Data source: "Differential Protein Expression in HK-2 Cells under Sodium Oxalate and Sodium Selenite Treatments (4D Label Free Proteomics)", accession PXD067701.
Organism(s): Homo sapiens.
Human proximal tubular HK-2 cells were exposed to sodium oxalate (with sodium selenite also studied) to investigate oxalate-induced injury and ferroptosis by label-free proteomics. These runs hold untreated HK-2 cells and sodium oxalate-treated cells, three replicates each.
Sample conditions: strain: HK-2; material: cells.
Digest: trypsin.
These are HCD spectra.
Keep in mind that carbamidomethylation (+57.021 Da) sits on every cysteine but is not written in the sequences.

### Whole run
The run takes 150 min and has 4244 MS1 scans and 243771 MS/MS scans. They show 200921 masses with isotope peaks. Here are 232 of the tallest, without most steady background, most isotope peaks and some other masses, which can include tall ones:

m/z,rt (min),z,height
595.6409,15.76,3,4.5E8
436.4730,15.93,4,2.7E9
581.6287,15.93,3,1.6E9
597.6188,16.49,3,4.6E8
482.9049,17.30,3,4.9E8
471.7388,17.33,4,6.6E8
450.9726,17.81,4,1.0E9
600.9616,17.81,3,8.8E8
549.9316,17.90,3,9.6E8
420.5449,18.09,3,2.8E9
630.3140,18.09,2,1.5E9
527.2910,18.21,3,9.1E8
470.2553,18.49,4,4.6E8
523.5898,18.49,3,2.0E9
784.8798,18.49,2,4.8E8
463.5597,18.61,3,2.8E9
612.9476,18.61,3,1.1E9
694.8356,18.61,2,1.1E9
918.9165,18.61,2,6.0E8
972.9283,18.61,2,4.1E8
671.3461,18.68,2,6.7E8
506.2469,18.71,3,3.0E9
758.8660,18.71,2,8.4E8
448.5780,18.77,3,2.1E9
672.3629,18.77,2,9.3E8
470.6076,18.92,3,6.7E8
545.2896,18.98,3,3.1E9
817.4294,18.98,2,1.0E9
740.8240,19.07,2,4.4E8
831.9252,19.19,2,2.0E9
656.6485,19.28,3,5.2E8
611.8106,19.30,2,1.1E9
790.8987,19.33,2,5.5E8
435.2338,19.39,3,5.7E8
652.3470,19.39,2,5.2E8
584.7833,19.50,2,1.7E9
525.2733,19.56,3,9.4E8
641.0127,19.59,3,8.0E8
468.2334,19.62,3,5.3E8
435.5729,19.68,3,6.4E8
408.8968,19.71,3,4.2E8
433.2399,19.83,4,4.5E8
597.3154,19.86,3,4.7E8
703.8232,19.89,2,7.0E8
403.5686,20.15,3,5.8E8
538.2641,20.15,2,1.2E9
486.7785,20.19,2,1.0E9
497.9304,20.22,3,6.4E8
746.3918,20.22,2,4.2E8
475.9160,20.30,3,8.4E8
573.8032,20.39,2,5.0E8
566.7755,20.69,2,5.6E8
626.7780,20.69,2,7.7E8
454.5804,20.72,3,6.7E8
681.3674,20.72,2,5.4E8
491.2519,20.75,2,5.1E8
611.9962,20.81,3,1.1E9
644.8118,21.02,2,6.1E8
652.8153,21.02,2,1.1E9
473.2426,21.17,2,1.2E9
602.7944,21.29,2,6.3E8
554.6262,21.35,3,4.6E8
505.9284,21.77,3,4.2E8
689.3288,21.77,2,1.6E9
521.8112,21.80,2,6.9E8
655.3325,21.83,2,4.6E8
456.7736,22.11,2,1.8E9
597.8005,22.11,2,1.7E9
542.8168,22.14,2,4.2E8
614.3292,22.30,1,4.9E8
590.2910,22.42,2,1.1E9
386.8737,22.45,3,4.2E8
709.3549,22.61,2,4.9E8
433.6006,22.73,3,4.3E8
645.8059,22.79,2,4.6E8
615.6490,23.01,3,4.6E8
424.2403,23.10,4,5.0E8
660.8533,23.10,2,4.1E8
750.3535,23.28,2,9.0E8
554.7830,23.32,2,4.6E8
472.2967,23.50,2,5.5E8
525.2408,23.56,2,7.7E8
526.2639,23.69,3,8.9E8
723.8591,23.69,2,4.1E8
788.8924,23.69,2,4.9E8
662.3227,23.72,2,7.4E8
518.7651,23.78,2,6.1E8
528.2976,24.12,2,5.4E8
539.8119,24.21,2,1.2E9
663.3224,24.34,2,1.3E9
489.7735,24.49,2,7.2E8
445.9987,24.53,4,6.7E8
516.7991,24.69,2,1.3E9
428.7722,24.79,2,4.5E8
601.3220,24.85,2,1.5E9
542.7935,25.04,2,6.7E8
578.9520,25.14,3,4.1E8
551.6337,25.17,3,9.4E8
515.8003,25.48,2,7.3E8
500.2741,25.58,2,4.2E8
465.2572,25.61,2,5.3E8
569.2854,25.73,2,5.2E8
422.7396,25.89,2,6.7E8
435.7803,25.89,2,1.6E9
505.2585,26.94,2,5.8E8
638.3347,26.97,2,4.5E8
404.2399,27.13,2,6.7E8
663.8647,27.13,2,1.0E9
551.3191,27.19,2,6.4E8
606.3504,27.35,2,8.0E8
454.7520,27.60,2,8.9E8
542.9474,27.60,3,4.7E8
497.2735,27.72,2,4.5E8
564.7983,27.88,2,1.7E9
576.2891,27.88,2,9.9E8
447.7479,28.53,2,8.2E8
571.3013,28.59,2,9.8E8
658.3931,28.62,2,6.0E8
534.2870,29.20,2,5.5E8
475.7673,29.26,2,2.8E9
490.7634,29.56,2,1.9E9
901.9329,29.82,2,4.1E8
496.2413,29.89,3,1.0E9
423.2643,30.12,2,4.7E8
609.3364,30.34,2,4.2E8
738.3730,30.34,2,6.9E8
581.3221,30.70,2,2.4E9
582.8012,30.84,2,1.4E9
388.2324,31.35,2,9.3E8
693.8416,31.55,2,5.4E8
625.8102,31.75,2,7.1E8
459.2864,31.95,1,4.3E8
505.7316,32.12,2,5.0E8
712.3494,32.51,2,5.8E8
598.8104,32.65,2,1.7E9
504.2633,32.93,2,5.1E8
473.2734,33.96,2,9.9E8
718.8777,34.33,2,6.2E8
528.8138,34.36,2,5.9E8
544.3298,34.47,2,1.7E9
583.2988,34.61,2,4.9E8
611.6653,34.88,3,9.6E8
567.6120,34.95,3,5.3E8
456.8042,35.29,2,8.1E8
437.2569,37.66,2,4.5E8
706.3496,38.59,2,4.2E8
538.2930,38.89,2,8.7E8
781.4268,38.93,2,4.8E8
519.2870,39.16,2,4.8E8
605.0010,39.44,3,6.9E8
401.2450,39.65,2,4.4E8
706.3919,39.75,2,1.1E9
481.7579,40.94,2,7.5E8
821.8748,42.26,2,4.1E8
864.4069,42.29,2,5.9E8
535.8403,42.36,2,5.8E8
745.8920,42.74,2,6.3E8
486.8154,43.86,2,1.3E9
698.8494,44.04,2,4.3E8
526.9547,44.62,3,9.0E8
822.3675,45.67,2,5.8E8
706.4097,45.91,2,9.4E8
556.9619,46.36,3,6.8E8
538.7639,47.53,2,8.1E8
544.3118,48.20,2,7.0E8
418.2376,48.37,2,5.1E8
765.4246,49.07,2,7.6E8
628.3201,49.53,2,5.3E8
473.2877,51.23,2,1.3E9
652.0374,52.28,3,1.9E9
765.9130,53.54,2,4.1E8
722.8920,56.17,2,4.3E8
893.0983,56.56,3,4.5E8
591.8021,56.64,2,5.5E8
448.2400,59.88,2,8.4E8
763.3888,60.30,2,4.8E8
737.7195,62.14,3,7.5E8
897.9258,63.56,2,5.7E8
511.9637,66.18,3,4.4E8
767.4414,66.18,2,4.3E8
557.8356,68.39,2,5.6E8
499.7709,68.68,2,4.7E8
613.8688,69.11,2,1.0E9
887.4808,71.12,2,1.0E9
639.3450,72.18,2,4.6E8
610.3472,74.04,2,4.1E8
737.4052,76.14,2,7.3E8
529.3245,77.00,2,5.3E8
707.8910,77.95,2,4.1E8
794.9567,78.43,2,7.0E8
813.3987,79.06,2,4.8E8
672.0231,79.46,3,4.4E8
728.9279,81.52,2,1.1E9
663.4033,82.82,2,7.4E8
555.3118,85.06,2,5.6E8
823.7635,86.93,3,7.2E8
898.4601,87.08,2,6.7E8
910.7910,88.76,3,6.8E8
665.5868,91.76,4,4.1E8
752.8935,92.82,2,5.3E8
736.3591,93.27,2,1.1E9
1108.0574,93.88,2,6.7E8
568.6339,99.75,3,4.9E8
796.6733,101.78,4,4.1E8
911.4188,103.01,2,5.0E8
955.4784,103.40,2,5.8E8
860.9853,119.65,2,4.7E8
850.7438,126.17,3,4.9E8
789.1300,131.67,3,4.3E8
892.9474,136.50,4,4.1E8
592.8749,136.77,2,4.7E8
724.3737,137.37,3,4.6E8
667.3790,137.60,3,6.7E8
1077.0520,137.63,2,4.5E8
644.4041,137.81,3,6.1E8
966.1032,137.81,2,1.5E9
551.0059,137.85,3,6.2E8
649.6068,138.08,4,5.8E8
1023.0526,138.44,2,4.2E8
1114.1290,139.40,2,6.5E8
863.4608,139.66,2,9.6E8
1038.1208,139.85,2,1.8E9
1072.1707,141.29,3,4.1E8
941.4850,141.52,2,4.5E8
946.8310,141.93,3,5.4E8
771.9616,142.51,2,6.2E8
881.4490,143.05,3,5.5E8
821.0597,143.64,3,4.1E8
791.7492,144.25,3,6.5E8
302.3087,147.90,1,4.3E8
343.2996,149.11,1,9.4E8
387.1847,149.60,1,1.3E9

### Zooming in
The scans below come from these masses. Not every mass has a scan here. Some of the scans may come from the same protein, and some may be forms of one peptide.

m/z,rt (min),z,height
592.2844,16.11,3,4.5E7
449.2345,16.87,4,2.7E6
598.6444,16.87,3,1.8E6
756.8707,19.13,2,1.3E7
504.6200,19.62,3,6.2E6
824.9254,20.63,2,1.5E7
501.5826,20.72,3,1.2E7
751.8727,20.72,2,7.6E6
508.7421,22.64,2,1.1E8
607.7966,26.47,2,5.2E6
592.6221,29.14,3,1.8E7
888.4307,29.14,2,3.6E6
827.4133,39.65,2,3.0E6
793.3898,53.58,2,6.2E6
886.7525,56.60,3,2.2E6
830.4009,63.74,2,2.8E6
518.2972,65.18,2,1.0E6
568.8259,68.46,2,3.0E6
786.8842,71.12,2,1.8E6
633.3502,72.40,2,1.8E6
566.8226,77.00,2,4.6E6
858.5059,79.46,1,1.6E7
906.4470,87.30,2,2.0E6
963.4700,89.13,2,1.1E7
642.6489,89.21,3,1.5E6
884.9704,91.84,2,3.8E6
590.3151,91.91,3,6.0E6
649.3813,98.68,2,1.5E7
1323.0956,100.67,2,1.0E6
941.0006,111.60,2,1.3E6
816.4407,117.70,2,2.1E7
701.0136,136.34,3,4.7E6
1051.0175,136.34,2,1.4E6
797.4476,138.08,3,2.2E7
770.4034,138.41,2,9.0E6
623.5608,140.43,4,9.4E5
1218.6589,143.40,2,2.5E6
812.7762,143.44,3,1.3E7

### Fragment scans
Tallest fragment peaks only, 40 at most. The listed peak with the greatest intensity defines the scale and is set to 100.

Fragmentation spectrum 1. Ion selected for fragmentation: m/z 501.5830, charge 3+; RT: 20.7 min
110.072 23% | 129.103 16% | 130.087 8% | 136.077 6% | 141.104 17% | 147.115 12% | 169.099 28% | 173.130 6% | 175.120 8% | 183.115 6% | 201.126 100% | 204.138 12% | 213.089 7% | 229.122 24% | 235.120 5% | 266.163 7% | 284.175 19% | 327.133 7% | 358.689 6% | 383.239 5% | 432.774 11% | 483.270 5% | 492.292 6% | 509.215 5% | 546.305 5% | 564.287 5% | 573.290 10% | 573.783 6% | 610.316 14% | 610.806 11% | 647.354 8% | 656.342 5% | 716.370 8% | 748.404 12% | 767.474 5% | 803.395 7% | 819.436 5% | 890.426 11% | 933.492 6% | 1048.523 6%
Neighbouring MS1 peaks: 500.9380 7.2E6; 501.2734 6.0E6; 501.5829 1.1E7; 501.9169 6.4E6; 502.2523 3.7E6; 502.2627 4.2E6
Shortlist:
1. DLEPDNATTYVHK - secure
From: Mitochondrial import receptor subunit TOM70 (TOMM70, O94826)
Identified fragments:
201.126: a2
229.122: b2
110.072: imm. H
284.175: y2
129.103: y1-H2O
748.404: y6
147.115: y1
573.290: y10²⁺
647.354: y5
130.087: y1-NH3
213.089: internal PD
327.133: internal PDN
266.163: y2-H2O
136.077: imm. Y
933.492: y8
1048.523: y9
546.305: y4
383.239: y3
819.436: y7
564.287: y10-H2O²⁺

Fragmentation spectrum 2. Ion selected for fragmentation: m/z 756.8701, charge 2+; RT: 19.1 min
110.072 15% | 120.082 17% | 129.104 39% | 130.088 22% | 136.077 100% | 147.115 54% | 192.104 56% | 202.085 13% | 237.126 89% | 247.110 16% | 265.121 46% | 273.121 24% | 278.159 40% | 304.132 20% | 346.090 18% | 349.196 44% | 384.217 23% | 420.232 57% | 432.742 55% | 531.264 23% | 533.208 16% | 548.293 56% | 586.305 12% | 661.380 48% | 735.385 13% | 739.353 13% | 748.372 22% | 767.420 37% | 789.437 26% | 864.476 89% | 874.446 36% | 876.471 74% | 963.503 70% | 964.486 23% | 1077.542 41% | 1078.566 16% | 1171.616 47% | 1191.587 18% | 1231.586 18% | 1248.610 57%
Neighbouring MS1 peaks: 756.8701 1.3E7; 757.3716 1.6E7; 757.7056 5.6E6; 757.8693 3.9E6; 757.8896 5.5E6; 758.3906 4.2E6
Shortlist:
1. YTGNNSSQIQAAMK - secure
From: Mitochondrial import receptor subunit TOM70 (TOMM70, O94826)
Identified fragments:
136.077: imm. Y
237.126: a2
876.471: y8
963.503: y9
1248.610: y12
420.232: y4
548.293: y5
147.115: y1
661.380: y6
265.121: b2
349.196: y3
1077.542: y10
278.159: y2
129.104: y1-H2O
789.437: y7
273.121: internal TGN
531.264: y5-NH3
130.088: y1-NH3
304.132: b3-H2O
1231.586: y12-NH3
1191.587: y11
533.208: b5-NH3
247.110: b2-H2O
202.085: internal NS

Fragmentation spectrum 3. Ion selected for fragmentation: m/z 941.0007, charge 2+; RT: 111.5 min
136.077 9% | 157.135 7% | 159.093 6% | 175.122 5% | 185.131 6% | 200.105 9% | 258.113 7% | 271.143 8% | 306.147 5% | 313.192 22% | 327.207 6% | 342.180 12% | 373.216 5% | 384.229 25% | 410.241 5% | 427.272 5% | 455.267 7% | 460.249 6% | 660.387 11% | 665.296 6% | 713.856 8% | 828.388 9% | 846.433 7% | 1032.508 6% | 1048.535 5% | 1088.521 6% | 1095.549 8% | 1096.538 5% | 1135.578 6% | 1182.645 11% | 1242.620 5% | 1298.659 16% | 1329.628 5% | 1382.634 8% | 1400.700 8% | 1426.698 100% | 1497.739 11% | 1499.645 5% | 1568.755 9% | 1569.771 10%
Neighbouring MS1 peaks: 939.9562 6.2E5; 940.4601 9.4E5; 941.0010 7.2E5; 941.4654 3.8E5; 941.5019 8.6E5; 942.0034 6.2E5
Shortlist:
1. AIQAAPSFSNSFPQIFR - secure
From: Tryptophan--tRNA ligase, cytoplasmic (WARS1, P23381)
Identified fragments:
1426.698: y12
384.229: b4
313.192: b3
660.387: y5
1497.739: y13
1569.771: y14 isotope
200.105: internal QA
1568.755: y14
1095.549: y9
713.856: y12²⁺
455.267: b5
157.135: a2
185.131: b2
175.122: y1
1242.620: y10

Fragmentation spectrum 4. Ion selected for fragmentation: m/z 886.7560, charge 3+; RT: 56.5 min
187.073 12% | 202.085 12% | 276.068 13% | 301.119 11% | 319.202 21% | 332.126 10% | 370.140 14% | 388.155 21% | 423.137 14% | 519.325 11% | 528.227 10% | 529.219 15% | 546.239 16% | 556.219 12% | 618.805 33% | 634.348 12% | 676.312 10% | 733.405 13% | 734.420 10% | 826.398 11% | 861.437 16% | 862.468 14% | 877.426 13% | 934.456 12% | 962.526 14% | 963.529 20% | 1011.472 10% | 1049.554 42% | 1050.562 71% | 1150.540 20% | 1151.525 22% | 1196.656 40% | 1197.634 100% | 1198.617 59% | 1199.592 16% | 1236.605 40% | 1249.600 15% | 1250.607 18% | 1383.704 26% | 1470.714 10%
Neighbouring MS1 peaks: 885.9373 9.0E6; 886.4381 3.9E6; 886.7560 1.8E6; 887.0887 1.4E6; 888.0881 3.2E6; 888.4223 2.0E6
Shortlist:
1. LSTQDFNMAADIDPQNADVYHHR - uncertain
From: Mitochondrial import receptor subunit TOM70 (TOMM70, O94826), if the peptide is right
Identified fragments:
1236.605: y10
618.805: y10²⁺
826.398: y6
1011.472: y8
528.227: b5-NH3
676.312: y11²⁺

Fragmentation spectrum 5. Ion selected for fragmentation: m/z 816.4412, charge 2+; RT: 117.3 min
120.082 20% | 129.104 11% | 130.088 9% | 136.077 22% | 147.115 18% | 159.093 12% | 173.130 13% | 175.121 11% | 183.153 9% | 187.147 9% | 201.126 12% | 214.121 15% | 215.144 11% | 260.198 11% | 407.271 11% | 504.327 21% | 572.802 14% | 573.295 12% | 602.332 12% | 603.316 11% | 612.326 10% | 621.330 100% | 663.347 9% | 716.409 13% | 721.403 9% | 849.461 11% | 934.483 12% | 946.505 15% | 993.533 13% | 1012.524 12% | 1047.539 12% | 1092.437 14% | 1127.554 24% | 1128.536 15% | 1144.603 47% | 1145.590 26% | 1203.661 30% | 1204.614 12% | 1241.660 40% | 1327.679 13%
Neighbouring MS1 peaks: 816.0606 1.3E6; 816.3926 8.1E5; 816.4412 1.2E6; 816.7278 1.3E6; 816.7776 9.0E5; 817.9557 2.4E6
Shortlist:
1. VNTNPLCDLTPIFK - favoured
From: Nuclear pore complex protein Nup50 (NUP50, Q9UKX7), if the peptide is right
Identified fragments:
621.330: b6-H2O
1203.661: y10
504.327: y4
120.082: imm. F
147.115: y1
1128.536: b10
214.121: b2
993.533: y8
602.332: y10²⁺
129.104: y1-H2O
407.271: y3
130.088: y1-NH3

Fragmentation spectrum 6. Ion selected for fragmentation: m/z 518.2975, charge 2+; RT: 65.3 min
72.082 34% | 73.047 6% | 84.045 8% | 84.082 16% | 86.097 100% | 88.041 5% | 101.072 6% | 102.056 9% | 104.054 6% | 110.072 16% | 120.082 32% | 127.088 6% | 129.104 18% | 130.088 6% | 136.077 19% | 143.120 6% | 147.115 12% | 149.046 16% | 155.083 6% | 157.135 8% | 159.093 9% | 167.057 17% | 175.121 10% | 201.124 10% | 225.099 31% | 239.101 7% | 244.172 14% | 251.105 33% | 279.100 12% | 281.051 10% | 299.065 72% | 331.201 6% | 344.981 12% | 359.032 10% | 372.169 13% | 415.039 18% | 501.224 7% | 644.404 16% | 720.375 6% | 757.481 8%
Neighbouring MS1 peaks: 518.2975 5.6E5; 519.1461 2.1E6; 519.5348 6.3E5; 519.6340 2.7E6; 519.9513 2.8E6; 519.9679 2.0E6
Shortlist:
1. DYISILSPK - favoured
From: Regulator of G-protein signaling 20 (RGS20, O76081) (or a close relative), if the peptide is right
Identified fragments:
86.097: imm. L/I
251.105: a2
136.077: imm. Y
129.104: y1-H2O
644.404: y6
84.082: imm. K-NH3
279.100: b2
147.115: y1
331.201: y3
130.088: y1-NH3
88.041: a1

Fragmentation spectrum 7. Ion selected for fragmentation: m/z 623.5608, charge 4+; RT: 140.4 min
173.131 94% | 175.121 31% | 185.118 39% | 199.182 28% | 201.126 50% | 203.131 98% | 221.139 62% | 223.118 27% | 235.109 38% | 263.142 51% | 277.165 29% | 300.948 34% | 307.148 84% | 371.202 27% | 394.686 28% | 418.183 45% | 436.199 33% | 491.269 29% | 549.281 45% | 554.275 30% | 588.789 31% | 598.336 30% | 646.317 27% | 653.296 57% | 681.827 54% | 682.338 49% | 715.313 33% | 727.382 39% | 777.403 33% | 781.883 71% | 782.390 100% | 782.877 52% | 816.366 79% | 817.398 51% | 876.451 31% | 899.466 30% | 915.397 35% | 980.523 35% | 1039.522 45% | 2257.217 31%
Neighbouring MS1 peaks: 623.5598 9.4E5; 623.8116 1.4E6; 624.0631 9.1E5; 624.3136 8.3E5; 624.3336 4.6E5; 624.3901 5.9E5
Shortlist:
1. DFKDFYLSIADHYVEVLECK - probable
From: Cartilage-associated protein (CRTAP, O75718)
Identified fragments:
782.390: y13²⁺ isotope
307.148: y2
816.366: b6
781.883: y13²⁺
653.296: b5
681.827: y11²⁺
1039.522: y8
549.281: y4
418.183: y3-H2O
235.109: a2
876.451: y7
588.789: y9²⁺
646.317: y10²⁺

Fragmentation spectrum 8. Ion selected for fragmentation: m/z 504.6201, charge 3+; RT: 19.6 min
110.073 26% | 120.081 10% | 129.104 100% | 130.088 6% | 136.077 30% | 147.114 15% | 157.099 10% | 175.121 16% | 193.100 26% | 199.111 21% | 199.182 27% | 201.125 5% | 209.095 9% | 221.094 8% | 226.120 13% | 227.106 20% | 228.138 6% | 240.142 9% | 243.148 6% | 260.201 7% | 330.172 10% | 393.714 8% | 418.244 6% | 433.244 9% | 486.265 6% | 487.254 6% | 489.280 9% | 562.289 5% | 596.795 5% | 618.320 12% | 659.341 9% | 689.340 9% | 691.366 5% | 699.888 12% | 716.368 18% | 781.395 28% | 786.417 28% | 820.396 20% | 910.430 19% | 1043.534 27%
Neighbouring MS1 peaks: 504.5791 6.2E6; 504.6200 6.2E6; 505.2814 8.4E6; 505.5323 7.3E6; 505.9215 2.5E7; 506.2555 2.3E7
Shortlist:
1. LINKPMVGPEAGGTK - secure
From: STE20-like serine/threonine-protein kinase (SLK, Q9H2G2)
Identified fragments:
129.104: y1-H2O
199.182: a2
1043.534: y11
716.368: y8
147.114: y1
699.888: y14²⁺
330.172: y7²⁺
659.341: y7
433.244: y5
130.088: y1-NH3
418.244: b8-H2O²⁺
562.289: y6
691.366: y14-NH3²⁺

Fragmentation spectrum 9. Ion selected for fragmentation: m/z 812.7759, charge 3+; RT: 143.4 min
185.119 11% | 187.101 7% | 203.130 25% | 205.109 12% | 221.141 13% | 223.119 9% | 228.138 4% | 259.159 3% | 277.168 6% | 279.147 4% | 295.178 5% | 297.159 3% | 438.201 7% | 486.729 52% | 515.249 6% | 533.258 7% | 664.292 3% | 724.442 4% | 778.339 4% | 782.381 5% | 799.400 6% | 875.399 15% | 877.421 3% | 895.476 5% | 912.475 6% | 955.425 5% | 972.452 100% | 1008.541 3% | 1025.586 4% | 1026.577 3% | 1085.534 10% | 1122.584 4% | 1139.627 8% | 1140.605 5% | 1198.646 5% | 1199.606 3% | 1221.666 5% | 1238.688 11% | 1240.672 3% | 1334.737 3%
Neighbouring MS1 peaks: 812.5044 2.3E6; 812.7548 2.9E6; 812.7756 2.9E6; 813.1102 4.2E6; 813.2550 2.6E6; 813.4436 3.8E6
Shortlist:
1. ADTNLGNILLNVLIPPNMPCTR - secure
From: Nuclear pore complex protein Nup50 (NUP50, Q9UKX7)
Identified fragments:
972.452: y8
486.729: y8²⁺
875.399: y7
1238.688: b12
1085.534: y9
1139.627: b11
438.201: y7²⁺
533.258: y4
799.400: b8
515.249: b5
912.475: b9
1221.666: b12-NH3
955.425: y8-NH3
782.381: b8-NH3
895.476: b9-NH3
228.138: internal NL
1122.584: b11-NH3
778.339: y6
1025.586: b10
1008.541: b10-NH3
664.292: y5
1334.737: b13-NH3

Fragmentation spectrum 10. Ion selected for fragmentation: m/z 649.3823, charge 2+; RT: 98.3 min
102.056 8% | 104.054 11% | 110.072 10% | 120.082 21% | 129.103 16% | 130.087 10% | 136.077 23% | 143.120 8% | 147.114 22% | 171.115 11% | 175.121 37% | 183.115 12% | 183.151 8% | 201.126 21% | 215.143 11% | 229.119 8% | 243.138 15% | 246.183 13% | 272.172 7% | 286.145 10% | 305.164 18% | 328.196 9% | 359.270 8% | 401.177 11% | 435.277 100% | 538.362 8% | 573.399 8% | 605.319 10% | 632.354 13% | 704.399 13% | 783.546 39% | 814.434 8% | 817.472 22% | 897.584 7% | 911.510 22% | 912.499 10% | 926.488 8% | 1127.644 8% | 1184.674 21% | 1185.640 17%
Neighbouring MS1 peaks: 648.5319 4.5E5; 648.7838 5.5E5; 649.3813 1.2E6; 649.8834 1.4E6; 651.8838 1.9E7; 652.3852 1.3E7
Shortlist: no reliable match

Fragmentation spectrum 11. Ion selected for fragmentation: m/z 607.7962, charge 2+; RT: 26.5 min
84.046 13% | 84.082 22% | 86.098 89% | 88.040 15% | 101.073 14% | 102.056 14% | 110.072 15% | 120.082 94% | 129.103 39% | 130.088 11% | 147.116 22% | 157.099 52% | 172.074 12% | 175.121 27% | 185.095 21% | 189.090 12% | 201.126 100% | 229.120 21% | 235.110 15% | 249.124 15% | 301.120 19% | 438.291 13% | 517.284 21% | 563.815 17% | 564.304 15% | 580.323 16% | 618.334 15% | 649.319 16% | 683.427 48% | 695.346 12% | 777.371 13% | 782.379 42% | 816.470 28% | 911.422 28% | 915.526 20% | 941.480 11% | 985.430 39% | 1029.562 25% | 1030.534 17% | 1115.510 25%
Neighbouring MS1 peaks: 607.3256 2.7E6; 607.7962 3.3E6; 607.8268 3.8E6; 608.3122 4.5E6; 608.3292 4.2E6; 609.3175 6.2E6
Shortlist:
1. VGFESDTGGAFK - secure
From: Nuclear pore complex protein Nup50 (NUP50, Q9UKX7)
Identified fragments:
120.082: imm. F
157.099: b2
782.379: y8
129.103: a2
911.422: y9
1115.510: y11
84.082: imm. K-NH3
147.116: y1
88.040: imm. D
102.056: imm. E
84.046: imm. E-H2O
695.346: y7
130.088: y1-NH3

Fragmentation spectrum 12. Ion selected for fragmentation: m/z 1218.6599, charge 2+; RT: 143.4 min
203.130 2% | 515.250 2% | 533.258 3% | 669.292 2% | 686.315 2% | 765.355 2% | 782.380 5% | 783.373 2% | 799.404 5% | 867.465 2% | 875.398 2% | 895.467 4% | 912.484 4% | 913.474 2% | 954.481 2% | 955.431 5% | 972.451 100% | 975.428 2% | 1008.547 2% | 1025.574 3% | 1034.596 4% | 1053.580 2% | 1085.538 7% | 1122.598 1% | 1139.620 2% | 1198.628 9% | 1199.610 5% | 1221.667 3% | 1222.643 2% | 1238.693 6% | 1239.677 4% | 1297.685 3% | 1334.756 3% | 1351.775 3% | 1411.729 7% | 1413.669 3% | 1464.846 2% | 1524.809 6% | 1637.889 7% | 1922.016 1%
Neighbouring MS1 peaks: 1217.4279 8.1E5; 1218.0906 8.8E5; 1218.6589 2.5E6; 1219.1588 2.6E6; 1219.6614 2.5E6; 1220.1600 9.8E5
Same neutral mass as scan 9, in a different charge state and at about the same time. Recurring here: scan 9's b9, b10, b11, b12, y4, y7, y8 and y9.
Shortlist:
1. ADTNLGNILLNVLIPPNMPCTR - secure
From: Nuclear pore complex protein Nup50 (NUP50, Q9UKX7)
Identified fragments:
972.451: y8
1198.628: y10
1085.538: y9
1411.729: y12
1637.889: y14
1238.693: b12
1524.809: y13
799.404: b8
782.380: b8-NH3
955.431: y8-NH3
895.467: b9-NH3
912.484: b9
1221.667: b12-NH3
533.258: y4
1297.685: y11
1334.756: b13-NH3
1351.775: b13
1025.574: b10
1008.547: b10-NH3
669.292: b7-NH3
875.398: y7
515.250: b5
686.315: b7
1139.620: b11
867.465: y15-NH3²⁺
1464.846: b14
1122.598: b11-NH3
1922.016: y17

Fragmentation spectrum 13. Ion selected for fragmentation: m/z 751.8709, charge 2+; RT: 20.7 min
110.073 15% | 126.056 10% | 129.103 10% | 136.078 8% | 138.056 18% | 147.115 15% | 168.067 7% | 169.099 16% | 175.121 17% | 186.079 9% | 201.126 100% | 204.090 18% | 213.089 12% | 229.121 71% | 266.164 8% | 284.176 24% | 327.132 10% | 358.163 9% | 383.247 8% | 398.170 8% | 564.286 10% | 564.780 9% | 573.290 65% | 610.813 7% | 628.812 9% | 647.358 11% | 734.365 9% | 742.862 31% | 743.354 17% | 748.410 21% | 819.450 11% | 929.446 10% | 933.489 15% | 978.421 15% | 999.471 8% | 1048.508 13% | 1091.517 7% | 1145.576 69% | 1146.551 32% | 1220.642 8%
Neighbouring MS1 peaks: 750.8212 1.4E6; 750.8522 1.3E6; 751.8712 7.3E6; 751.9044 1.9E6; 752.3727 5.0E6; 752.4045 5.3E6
The same neutral mass as scan 1, at another charge and at about the same time. Recurring here: that scan's y2, y3, y5, y6, y7, y8, y9 and y10²⁺.
Shortlist:
1. DLEPDNATTYVHK - secure
From: Mitochondrial import receptor subunit TOM70 (TOMM70, O94826)
Identified fragments:
201.126: a2
229.121: b2
1145.576: y10
573.290: y10²⁺
742.862: p-H2O²⁺
284.176: y2
748.410: y6
743.354: p-NH3²⁺
933.489: y8
147.115: y1
110.073: imm. H
1048.508: y9
213.089: internal PD
647.358: y5
819.450: y7
564.286: y10-H2O²⁺
327.132: internal PDN
129.103: y1-H2O
358.163: b3
628.812: y11-H2O²⁺
564.780: y10-NH3²⁺
136.078: imm. Y
266.164: y2-H2O
383.247: y3
398.170: internal PDNA

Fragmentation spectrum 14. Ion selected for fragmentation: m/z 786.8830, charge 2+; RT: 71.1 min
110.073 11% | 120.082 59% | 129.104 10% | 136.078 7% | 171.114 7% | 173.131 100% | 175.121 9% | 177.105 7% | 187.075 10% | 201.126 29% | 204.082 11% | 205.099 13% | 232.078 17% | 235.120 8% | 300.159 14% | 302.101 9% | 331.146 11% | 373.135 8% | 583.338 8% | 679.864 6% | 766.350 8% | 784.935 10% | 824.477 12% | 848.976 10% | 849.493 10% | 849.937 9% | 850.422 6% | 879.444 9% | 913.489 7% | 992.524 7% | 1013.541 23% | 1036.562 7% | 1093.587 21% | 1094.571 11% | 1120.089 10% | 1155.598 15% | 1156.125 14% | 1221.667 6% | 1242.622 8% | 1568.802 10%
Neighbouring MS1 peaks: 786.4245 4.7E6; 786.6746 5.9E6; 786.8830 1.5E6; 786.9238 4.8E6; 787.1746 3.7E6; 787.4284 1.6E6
Shortlist:
1. CAVSYLLFDQNDK - probable
From: Cartilage-associated protein (CRTAP, O75718)
Identified fragments:
120.082: imm. F
232.078: b2
1155.598: y9
204.082: a2
331.146: b3
129.104: y1-H2O
879.444: y7
1242.622: y10
766.350: y6
136.078: imm. Y
992.524: y8

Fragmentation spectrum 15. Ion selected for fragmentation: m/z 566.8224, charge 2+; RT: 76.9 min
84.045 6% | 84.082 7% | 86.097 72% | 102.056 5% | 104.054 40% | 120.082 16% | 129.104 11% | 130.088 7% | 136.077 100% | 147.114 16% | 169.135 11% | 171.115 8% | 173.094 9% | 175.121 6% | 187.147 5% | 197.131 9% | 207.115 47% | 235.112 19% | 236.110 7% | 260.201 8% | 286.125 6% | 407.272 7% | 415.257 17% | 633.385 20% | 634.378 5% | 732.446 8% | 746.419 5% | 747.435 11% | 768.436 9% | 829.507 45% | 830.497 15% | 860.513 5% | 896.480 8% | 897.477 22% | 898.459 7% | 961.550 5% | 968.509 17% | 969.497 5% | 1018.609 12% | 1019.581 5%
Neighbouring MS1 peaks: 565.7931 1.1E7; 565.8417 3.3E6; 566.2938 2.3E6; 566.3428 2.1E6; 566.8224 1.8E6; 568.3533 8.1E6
Shortlist:
1. ATMPVTMLIR - secure
From: Nuclear pore complex protein Nup50 (NUP50, Q9UKX7)
Identified fragments:
86.097: imm. L/I
829.507: y7
104.054: imm. M
633.385: y5
415.257: y7²⁺
173.094: b2
732.446: y6
175.121: y1
286.125: b3-H2O

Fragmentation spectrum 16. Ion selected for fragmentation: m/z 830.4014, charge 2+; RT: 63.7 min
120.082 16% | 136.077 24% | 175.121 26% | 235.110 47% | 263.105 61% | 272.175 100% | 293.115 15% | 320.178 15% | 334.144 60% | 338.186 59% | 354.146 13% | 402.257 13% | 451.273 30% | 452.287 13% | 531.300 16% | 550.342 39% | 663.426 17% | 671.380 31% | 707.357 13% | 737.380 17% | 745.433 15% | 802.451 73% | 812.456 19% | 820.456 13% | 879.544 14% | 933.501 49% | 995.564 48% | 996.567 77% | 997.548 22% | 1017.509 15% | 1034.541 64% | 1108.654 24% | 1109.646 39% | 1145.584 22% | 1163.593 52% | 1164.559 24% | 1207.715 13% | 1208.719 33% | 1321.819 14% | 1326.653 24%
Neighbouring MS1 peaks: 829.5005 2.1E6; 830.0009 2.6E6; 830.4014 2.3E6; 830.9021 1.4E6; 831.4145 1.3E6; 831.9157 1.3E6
Shortlist:
1. DFAYETMGTIEVQR - secure
From: Mitochondrial import receptor subunit TOM70 (TOMM70, O94826)
Identified fragments:
802.451: y7
1034.541: y9
263.105: b2
334.144: b3
1163.593: y10
933.501: y8
235.110: a2
175.121: y1
136.077: imm. Y
1326.653: y11
1145.584: y10-H2O
531.300: y4
120.082: imm. F
745.433: y6
1017.509: y9-NH3

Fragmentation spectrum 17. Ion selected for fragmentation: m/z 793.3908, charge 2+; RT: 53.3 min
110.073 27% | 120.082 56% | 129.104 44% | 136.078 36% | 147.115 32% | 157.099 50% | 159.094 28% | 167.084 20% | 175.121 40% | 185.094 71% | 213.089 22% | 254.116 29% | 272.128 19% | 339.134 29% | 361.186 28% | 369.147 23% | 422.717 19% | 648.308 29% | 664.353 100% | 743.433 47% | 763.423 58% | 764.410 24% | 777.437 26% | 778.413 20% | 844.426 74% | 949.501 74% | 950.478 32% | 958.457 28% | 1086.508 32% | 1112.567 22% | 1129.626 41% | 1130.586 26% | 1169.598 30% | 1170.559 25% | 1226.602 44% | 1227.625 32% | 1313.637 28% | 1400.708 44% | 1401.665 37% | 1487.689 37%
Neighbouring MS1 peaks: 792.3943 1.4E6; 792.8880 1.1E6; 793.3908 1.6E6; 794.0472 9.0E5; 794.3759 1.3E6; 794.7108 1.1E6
Shortlist:
1. PSSSGGYWVGMSTIR isolated at M+1 - probable
Identified fragments:
664.353: y6
949.501: y8
185.094: b2
763.423: y7
157.099: a2
1226.602: y11
175.121: y1
1487.689: y14
136.078: imm. Y
1169.598: y10
254.116: b3-H2O
159.094: imm. W
1313.637: y12
1112.567: y9
167.084: b2-H2O
272.128: b3

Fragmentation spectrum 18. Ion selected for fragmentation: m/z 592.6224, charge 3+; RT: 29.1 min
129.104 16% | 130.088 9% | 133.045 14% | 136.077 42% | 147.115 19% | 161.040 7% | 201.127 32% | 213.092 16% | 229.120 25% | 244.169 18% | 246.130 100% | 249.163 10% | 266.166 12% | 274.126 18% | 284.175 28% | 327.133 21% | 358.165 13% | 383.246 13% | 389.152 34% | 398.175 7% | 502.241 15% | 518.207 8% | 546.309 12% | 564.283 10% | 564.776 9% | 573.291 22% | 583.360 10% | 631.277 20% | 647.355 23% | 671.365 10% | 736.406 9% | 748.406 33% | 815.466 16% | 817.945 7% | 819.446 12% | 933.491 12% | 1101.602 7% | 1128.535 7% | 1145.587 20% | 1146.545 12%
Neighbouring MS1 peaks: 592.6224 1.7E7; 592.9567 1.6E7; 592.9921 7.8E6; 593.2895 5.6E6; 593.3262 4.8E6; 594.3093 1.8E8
Against scan 13, this peptide measures about 273.12 Da heavier. Shared peaks include that scan's y2, y3, y5, y6, y7, y8, y10 and y10²⁺. Shifted by that mass: scan 13's b2 to 502.241 (b4 here), b3 to 631.277 (b5 here).
Shortlist:
1. CIDLEPDNATTYVHK - secure
From: Mitochondrial import receptor subunit TOM70 (TOMM70, O94826)
Identified fragments:
246.130: a2
136.077: imm. Y
389.152: b3
748.406: y6
201.127: internal ID-CO
284.175: y2
229.120: internal ID
647.355: y5
573.291: y10²⁺
327.133: internal PDN
631.277: b5
1145.587: y10
147.115: y1
274.126: b2
129.104: y1-H2O
502.241: b4
133.045: a1
383.246: y3
358.165: internal DLE
266.166: y2-H2O
819.446: y7
933.491: y8
546.309: y4
564.283: y10-H2O²⁺
130.088: y1-NH3
564.776: y10-NH3²⁺
1128.535: y10-NH3

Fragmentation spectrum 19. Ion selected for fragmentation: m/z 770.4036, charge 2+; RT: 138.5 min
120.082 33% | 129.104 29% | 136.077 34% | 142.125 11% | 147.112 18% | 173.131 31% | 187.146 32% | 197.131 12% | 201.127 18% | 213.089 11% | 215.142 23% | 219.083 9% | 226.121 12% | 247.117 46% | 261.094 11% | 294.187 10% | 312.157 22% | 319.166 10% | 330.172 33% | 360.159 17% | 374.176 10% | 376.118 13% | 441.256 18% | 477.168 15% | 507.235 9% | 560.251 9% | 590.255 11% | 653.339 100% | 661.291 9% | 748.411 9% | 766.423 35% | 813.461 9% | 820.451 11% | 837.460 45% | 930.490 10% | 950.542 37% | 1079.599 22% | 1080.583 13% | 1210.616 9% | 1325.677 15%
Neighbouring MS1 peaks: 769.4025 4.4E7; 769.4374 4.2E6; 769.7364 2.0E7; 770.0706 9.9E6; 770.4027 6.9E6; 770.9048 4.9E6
Shortlist:
1. ITDMELALPDFFK - secure
From: Cartilage-associated protein (CRTAP, O75718)
Identified fragments:
653.339: y5
837.460: y7
950.542: y8
766.423: y6
330.172: b3
120.082: imm. F
187.146: a2
129.104: y1-H2O
215.142: b2
1079.599: y9
312.157: b3-H2O
441.256: y3
147.112: y1
360.159: internal PDF
1325.677: y11
477.168: internal TDME
197.131: b2-H2O
590.255: b5
213.089: internal PD
261.094: internal ME
374.176: internal MEL
294.187: y2
1210.616: y10
748.411: y6-H2O

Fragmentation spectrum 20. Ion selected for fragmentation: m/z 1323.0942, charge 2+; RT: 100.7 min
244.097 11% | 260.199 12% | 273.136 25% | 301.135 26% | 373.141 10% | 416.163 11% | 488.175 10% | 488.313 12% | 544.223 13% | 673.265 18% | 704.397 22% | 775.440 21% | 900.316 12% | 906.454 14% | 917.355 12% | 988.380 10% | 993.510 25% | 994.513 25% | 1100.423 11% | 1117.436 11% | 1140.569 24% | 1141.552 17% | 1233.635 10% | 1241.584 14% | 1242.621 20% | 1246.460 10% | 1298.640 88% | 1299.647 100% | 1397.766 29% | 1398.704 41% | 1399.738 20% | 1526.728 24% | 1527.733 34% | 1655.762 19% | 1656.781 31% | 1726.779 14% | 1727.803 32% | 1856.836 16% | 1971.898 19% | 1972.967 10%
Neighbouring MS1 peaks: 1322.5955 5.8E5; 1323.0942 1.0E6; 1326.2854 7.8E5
Shortlist:
1. NWDQEDEAEEVGTFSMASEEVLK isolated at M+2 - secure
From: Nuclear pore complex protein Nup50 (NUP50, Q9UKX7)
Identified fragments:
1299.647: y12 isotope
1298.640: y12
1527.733: y14 isotope
301.135: b2
994.513: y9 isotope
993.510: y9
273.136: a2
1140.569: y10
1526.728: y14
704.397: y6
775.440: y7
1655.762: y15
673.265: b5
1241.584: y11
906.454: y8
544.223: b4
488.313: y4
260.199: y2
900.316: b7-NH3
1117.436: b9
244.097: internal DQ
416.163: b3
988.380: b8
1246.460: b10
373.141: internal DQE

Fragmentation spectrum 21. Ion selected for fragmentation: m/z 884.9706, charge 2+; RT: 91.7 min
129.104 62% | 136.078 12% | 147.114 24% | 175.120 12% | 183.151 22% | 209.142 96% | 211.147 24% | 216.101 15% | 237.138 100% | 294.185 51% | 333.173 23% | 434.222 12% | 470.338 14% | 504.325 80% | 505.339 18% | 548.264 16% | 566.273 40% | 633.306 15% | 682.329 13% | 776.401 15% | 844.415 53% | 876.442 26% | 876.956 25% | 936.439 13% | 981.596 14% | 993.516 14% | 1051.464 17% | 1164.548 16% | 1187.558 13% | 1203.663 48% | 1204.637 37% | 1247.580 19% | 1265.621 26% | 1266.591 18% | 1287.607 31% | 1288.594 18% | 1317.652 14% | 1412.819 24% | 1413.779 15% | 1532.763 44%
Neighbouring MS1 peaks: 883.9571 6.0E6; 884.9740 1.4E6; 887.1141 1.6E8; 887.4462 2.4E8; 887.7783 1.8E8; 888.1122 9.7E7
Shortlist:
1. HVNTNPLCDLTPIFK - secure
From: Nuclear pore complex protein Nup50 (NUP50, Q9UKX7)
Identified fragments:
237.138: b2
209.142: a2
504.325: y4
129.104: y1-H2O
294.185: y2
1203.663: y10
1532.763: y13
566.273: b5
1265.621: b11
876.442: p-NH3²⁺
211.147: internal PL
147.114: y1
333.173: b3-H2O
183.151: internal PL-CO
1247.580: b11-H2O
1051.464: b9
548.264: b5-H2O
1164.548: b10
216.101: internal NT
633.306: b11²⁺
776.401: b7
993.516: y8
936.439: b8
434.222: b4-H2O

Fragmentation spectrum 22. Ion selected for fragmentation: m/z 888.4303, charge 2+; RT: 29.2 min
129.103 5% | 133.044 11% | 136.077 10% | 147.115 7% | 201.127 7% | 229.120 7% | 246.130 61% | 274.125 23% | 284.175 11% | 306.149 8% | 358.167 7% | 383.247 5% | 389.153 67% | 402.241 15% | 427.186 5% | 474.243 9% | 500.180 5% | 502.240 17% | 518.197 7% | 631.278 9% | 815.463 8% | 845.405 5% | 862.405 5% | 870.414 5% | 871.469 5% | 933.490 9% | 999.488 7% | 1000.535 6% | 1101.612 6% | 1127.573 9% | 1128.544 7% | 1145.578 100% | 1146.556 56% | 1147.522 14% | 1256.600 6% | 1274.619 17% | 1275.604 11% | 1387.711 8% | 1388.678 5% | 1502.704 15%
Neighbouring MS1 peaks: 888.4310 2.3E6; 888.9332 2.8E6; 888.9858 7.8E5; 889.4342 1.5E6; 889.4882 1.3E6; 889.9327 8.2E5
Same neutral mass as scan 18, in a different charge state and at about the same time. Shared peaks include that scan's b3, b4, b5, y1, y2, y3, y8 and y10.
Shortlist:
1. CIDLEPDNATTYVHK - secure
From: Mitochondrial import receptor subunit TOM70 (TOMM70, O94826)
Identified fragments:
1145.578: y10
389.153: b3
246.130: a2
274.125: b2
1274.619: y11
502.240: b4
284.175: y2
133.044: a1
136.077: imm. Y
631.278: b5
1127.573: y10-H2O
474.243: a4
933.490: y8
1387.711: y12
358.167: internal DLE
201.127: internal ID-CO
1128.544: y10-NH3
229.120: internal ID
147.115: y1
1256.600: y11-H2O
383.247: y3
129.103: y1-H2O

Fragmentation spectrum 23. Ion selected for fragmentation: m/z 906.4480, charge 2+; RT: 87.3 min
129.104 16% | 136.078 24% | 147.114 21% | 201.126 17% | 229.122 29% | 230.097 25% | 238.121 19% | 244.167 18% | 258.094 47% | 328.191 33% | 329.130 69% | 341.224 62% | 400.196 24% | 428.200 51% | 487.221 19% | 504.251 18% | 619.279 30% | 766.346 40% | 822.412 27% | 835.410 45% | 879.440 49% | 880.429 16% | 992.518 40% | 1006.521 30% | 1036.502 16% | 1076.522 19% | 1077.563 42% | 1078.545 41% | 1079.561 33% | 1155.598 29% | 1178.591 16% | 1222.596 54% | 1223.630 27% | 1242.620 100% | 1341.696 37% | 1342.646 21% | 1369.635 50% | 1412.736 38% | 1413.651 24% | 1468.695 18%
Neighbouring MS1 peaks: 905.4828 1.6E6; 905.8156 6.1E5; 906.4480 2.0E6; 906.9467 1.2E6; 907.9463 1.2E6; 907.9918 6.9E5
Compared with scan 14, the neutral mass is about 239.13 Da heavier. The peaks in common include scan 14's y6, y7, y8, y9 and y10.
Shortlist:
1. AAPCAVSYLLFDQNDK - probable
From: Cartilage-associated protein (CRTAP, O75718)
Identified fragments:
1242.620: y10
329.130: internal APC
428.200: internal PCAV
879.440: y7
835.410: y14²⁺
992.518: y8
766.346: y6
1412.736: y12
1341.696: y11
619.279: y5
1155.598: y9
136.078: imm. Y
147.114: y1
487.221: y4-NH3
504.251: y4
129.104: y1-H2O

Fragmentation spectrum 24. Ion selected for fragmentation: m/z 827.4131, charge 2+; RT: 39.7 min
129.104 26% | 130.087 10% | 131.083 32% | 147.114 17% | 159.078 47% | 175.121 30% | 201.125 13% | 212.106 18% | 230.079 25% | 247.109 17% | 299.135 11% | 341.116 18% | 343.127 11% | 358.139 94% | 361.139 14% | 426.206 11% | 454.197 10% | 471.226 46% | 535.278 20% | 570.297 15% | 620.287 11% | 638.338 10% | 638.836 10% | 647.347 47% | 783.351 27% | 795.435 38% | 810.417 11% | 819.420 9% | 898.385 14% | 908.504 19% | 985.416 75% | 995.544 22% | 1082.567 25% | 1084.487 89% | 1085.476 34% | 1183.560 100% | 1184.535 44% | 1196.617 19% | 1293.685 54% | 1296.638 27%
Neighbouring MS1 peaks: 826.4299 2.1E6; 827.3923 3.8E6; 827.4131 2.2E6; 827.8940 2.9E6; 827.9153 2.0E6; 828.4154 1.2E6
Shortlist:
1. SASDPNSSIFLTDTAK - secure
From: Tryptophan--tRNA ligase, cytoplasmic (WARS1, P23381)
Identified fragments:
1293.685: y12
159.078: b2
647.347: y12²⁺
795.435: y7
131.083: a2
129.104: y1-H2O
1082.567: y10
995.544: y9
535.278: y5
908.504: y8
1196.617: y11
147.114: y1
361.139: b4
201.125: y2-NH3
343.127: b4-H2O
638.836: y12-NH3²⁺
130.087: y1-NH3
638.338: y12-H2O²⁺

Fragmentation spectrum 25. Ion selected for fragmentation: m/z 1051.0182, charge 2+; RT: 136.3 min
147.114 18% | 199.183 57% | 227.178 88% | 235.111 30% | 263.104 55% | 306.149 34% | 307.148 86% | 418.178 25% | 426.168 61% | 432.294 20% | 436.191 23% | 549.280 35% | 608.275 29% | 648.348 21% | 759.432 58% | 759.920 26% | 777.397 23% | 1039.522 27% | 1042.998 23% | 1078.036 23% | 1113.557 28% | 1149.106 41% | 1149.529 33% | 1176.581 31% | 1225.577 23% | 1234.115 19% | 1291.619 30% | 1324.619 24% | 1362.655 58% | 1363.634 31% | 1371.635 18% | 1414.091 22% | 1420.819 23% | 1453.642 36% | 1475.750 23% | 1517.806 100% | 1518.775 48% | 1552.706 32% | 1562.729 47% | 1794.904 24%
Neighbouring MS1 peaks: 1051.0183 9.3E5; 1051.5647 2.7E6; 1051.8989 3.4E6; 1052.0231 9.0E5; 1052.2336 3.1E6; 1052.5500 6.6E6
Compared with scan 7, this peptide measures about 390.19 Da lighter. Shared peaks include scan 7's y2, y4 and y8. Shifted by that mass: that scan's b5 to 263.104 (b2 here), b6 to 426.168 (b3 here).
Shortlist:
1. DFYLSIADHYVEVLECK - secure
From: Cartilage-associated protein (CRTAP, O75718)
Identified fragments:
307.148: y2
426.168: b3
1362.655: y11
263.104: b2
1562.729: y13
1453.642: b12
549.280: y4
1552.706: b13
1176.581: y9
1291.619: y10
235.111: a2
608.275: b5-H2O
1039.522: y8
418.178: y3-H2O
1794.904: b15
1324.619: b11
777.397: y6
1225.577: b10
436.191: y3
1475.750: y12
648.348: y5
147.114: y1

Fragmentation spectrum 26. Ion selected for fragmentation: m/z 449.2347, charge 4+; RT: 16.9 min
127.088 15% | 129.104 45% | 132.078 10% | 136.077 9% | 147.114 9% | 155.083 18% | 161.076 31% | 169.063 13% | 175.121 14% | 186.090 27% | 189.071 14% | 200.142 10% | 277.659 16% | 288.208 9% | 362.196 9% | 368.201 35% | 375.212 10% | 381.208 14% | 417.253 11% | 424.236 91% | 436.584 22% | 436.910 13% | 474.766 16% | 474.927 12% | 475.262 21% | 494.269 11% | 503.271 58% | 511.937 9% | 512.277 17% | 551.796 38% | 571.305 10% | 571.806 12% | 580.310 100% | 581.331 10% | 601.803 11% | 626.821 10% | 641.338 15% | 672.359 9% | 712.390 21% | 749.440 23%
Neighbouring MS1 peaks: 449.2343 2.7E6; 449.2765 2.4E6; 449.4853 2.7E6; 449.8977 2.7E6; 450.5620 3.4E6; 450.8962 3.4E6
Shortlist:
1. NQEDQRPTIASHELR - secure
From: Regulator of G-protein signaling 20 (RGS20, O76081)
Identified fragments:
436.584: y11³⁺
712.390: y6
475.262: y12³⁺ isotope
277.659: y4²⁺
641.338: y5
175.121: y1
474.927: y12³⁺
417.253: y3
581.331: y10-H2O²⁺
288.208: y2

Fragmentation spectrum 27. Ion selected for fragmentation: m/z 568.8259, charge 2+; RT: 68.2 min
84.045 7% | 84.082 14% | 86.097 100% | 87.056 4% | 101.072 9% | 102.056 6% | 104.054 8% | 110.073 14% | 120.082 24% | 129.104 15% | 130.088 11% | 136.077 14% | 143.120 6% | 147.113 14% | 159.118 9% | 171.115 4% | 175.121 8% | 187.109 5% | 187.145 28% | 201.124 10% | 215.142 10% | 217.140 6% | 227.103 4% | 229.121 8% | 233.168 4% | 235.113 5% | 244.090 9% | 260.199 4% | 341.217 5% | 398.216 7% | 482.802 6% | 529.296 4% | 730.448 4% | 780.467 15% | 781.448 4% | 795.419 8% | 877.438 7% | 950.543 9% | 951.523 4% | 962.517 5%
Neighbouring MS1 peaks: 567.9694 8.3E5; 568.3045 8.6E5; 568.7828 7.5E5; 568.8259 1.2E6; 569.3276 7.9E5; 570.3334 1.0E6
Shortlist: no peptide assigned

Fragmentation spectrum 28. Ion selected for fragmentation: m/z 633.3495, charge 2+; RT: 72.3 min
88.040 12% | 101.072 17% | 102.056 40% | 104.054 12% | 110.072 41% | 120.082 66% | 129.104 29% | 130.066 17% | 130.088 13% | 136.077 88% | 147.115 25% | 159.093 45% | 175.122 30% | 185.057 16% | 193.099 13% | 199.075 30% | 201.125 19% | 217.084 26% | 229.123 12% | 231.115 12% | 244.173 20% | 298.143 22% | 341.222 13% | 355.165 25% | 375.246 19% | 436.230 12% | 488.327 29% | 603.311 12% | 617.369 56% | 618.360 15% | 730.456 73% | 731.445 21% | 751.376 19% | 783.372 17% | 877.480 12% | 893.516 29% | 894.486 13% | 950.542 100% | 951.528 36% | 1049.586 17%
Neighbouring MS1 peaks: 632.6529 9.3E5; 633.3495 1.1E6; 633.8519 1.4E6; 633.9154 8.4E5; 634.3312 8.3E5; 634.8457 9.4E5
Shortlist:
1. ESVGYLEISLR - secure
From: Cartilage-associated protein (CRTAP, O75718)
Identified fragments:
950.542: y8
136.077: imm. Y
730.456: y6
617.369: y5
102.056: a1
175.122: y1
199.075: b2-H2O
893.516: y7
488.327: y4
217.084: b2
355.165: b4-H2O
298.143: b3-H2O
201.125: internal IS
375.246: y3

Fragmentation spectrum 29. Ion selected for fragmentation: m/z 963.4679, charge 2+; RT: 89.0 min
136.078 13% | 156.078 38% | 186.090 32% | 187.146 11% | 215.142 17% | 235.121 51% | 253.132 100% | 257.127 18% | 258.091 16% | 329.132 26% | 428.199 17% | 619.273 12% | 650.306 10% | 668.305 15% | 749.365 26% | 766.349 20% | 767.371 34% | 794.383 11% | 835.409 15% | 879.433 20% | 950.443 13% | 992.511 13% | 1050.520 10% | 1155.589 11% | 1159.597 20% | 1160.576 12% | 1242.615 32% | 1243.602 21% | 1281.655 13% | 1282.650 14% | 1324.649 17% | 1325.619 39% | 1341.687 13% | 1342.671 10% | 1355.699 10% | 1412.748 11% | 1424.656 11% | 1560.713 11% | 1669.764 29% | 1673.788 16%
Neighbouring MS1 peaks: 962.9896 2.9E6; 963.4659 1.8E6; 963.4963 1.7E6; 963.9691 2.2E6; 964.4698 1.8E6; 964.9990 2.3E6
Relative to scan 23, this peptide measures about 114.04 Da heavier. Shared peaks include that scan's y6, y7, y8, y9, y10, y11, y12 and y14²⁺.
Shortlist:
1. NAAPCAVSYLLFDQNDK - secure
From: Cartilage-associated protein (CRTAP, O75718)
Identified fragments:
1242.615: y10
186.090: b2
329.132: internal APC
766.349: y6
879.433: y7
257.127: b3
1324.649: y11-NH3
428.199: internal PCAV
835.409: y14²⁺
992.511: y8
1341.687: y11
136.078: imm. Y
619.273: y5
1160.576: b11
1155.589: y9
1412.748: y12

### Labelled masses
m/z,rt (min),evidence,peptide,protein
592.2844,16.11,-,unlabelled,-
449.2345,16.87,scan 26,NQEDQRPTIASHELR,RGS20
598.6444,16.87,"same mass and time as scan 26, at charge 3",NQEDQRPTIASHELR,RGS20
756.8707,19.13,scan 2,YTGNNSSQIQAAMK,TOMM70
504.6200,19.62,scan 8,LINKPMVGPEAGGTK,SLK
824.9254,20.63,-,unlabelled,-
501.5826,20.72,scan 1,DLEPDNATTYVHK,TOMM70
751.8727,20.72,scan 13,DLEPDNATTYVHK,TOMM70
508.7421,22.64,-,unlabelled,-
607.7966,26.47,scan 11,VGFESDTGGAFK,NUP50
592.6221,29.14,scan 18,CIDLEPDNATTYVHK,TOMM70
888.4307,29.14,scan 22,CIDLEPDNATTYVHK,TOMM70
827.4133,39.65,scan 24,SASDPNSSIFLTDTAK,WARS1
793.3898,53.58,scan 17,PSSSGGYWVGMSTIR isolated at M+1,-
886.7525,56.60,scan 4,LSTQDFNMAADIDPQNADVYHHR (uncertain),"TOMM70, if the peptide is right"
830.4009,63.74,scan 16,DFAYETMGTIEVQR,TOMM70
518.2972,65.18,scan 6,DYISILSPK (uncertain),"RGS20 (or a close relative), if the peptide is right"
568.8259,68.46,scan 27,unlabelled,-
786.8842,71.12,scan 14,CAVSYLLFDQNDK,CRTAP
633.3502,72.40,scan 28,ESVGYLEISLR,CRTAP
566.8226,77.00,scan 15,ATMPVTMLIR,NUP50
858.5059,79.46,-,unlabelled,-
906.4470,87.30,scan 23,AAPCAVSYLLFDQNDK,CRTAP
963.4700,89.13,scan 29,NAAPCAVSYLLFDQNDK,CRTAP
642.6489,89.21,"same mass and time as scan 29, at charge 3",NAAPCAVSYLLFDQNDK,CRTAP
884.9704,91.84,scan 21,HVNTNPLCDLTPIFK,NUP50
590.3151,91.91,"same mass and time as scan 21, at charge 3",HVNTNPLCDLTPIFK,NUP50
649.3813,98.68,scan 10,unlabelled,-
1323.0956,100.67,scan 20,NWDQEDEAEEVGTFSMASEEVLK isolated at M+2,NUP50
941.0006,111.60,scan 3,AIQAAPSFSNSFPQIFR,WARS1
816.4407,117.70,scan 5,VNTNPLCDLTPIFK (uncertain),"NUP50, if the peptide is right"
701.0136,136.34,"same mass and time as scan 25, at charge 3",DFYLSIADHYVEVLECK,CRTAP
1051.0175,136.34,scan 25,DFYLSIADHYVEVLECK,CRTAP
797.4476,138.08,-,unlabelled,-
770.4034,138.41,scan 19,ITDMELALPDFFK,CRTAP
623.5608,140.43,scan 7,DFKDFYLSIADHYVEVLECK,CRTAP
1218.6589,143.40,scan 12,ADTNLGNILLNVLIPPNMPCTR,NUP50
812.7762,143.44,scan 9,ADTNLGNILLNVLIPPNMPCTR,NUP50

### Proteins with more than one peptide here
- Scans 1, 2, 13, 16, 18 and 22: 4 peptides of Mitochondrial import receptor subunit TOM70 (TOMM70, O94826). These scans cover residues 450-463, 502-516 and 545-558 of its 608 residues. Scan 4 may belong here too.
- Scans 3 and 24: 2 peptides of Tryptophan--tRNA ligase, cytoplasmic (WARS1, P23381). These scans cover residues 282-298 and 351-366 of its 471 residues.
- Scans 7, 14, 19, 23, 25, 28 and 29: 7 peptides of Cartilage-associated protein (CRTAP, O75718). These scans cover residues 62-72, 226-238, 255-274 and 313-329 of its 401 residues.
- Scans 9, 11, 12, 15, 20 and 21: 5 peptides of Nuclear pore complex protein Nup50 (NUP50, Q9UKX7). These scans cover residues 14-36, 48-59, 174-188, 397-418 and 439-448 of its 468 residues. Scan 5 may belong here too.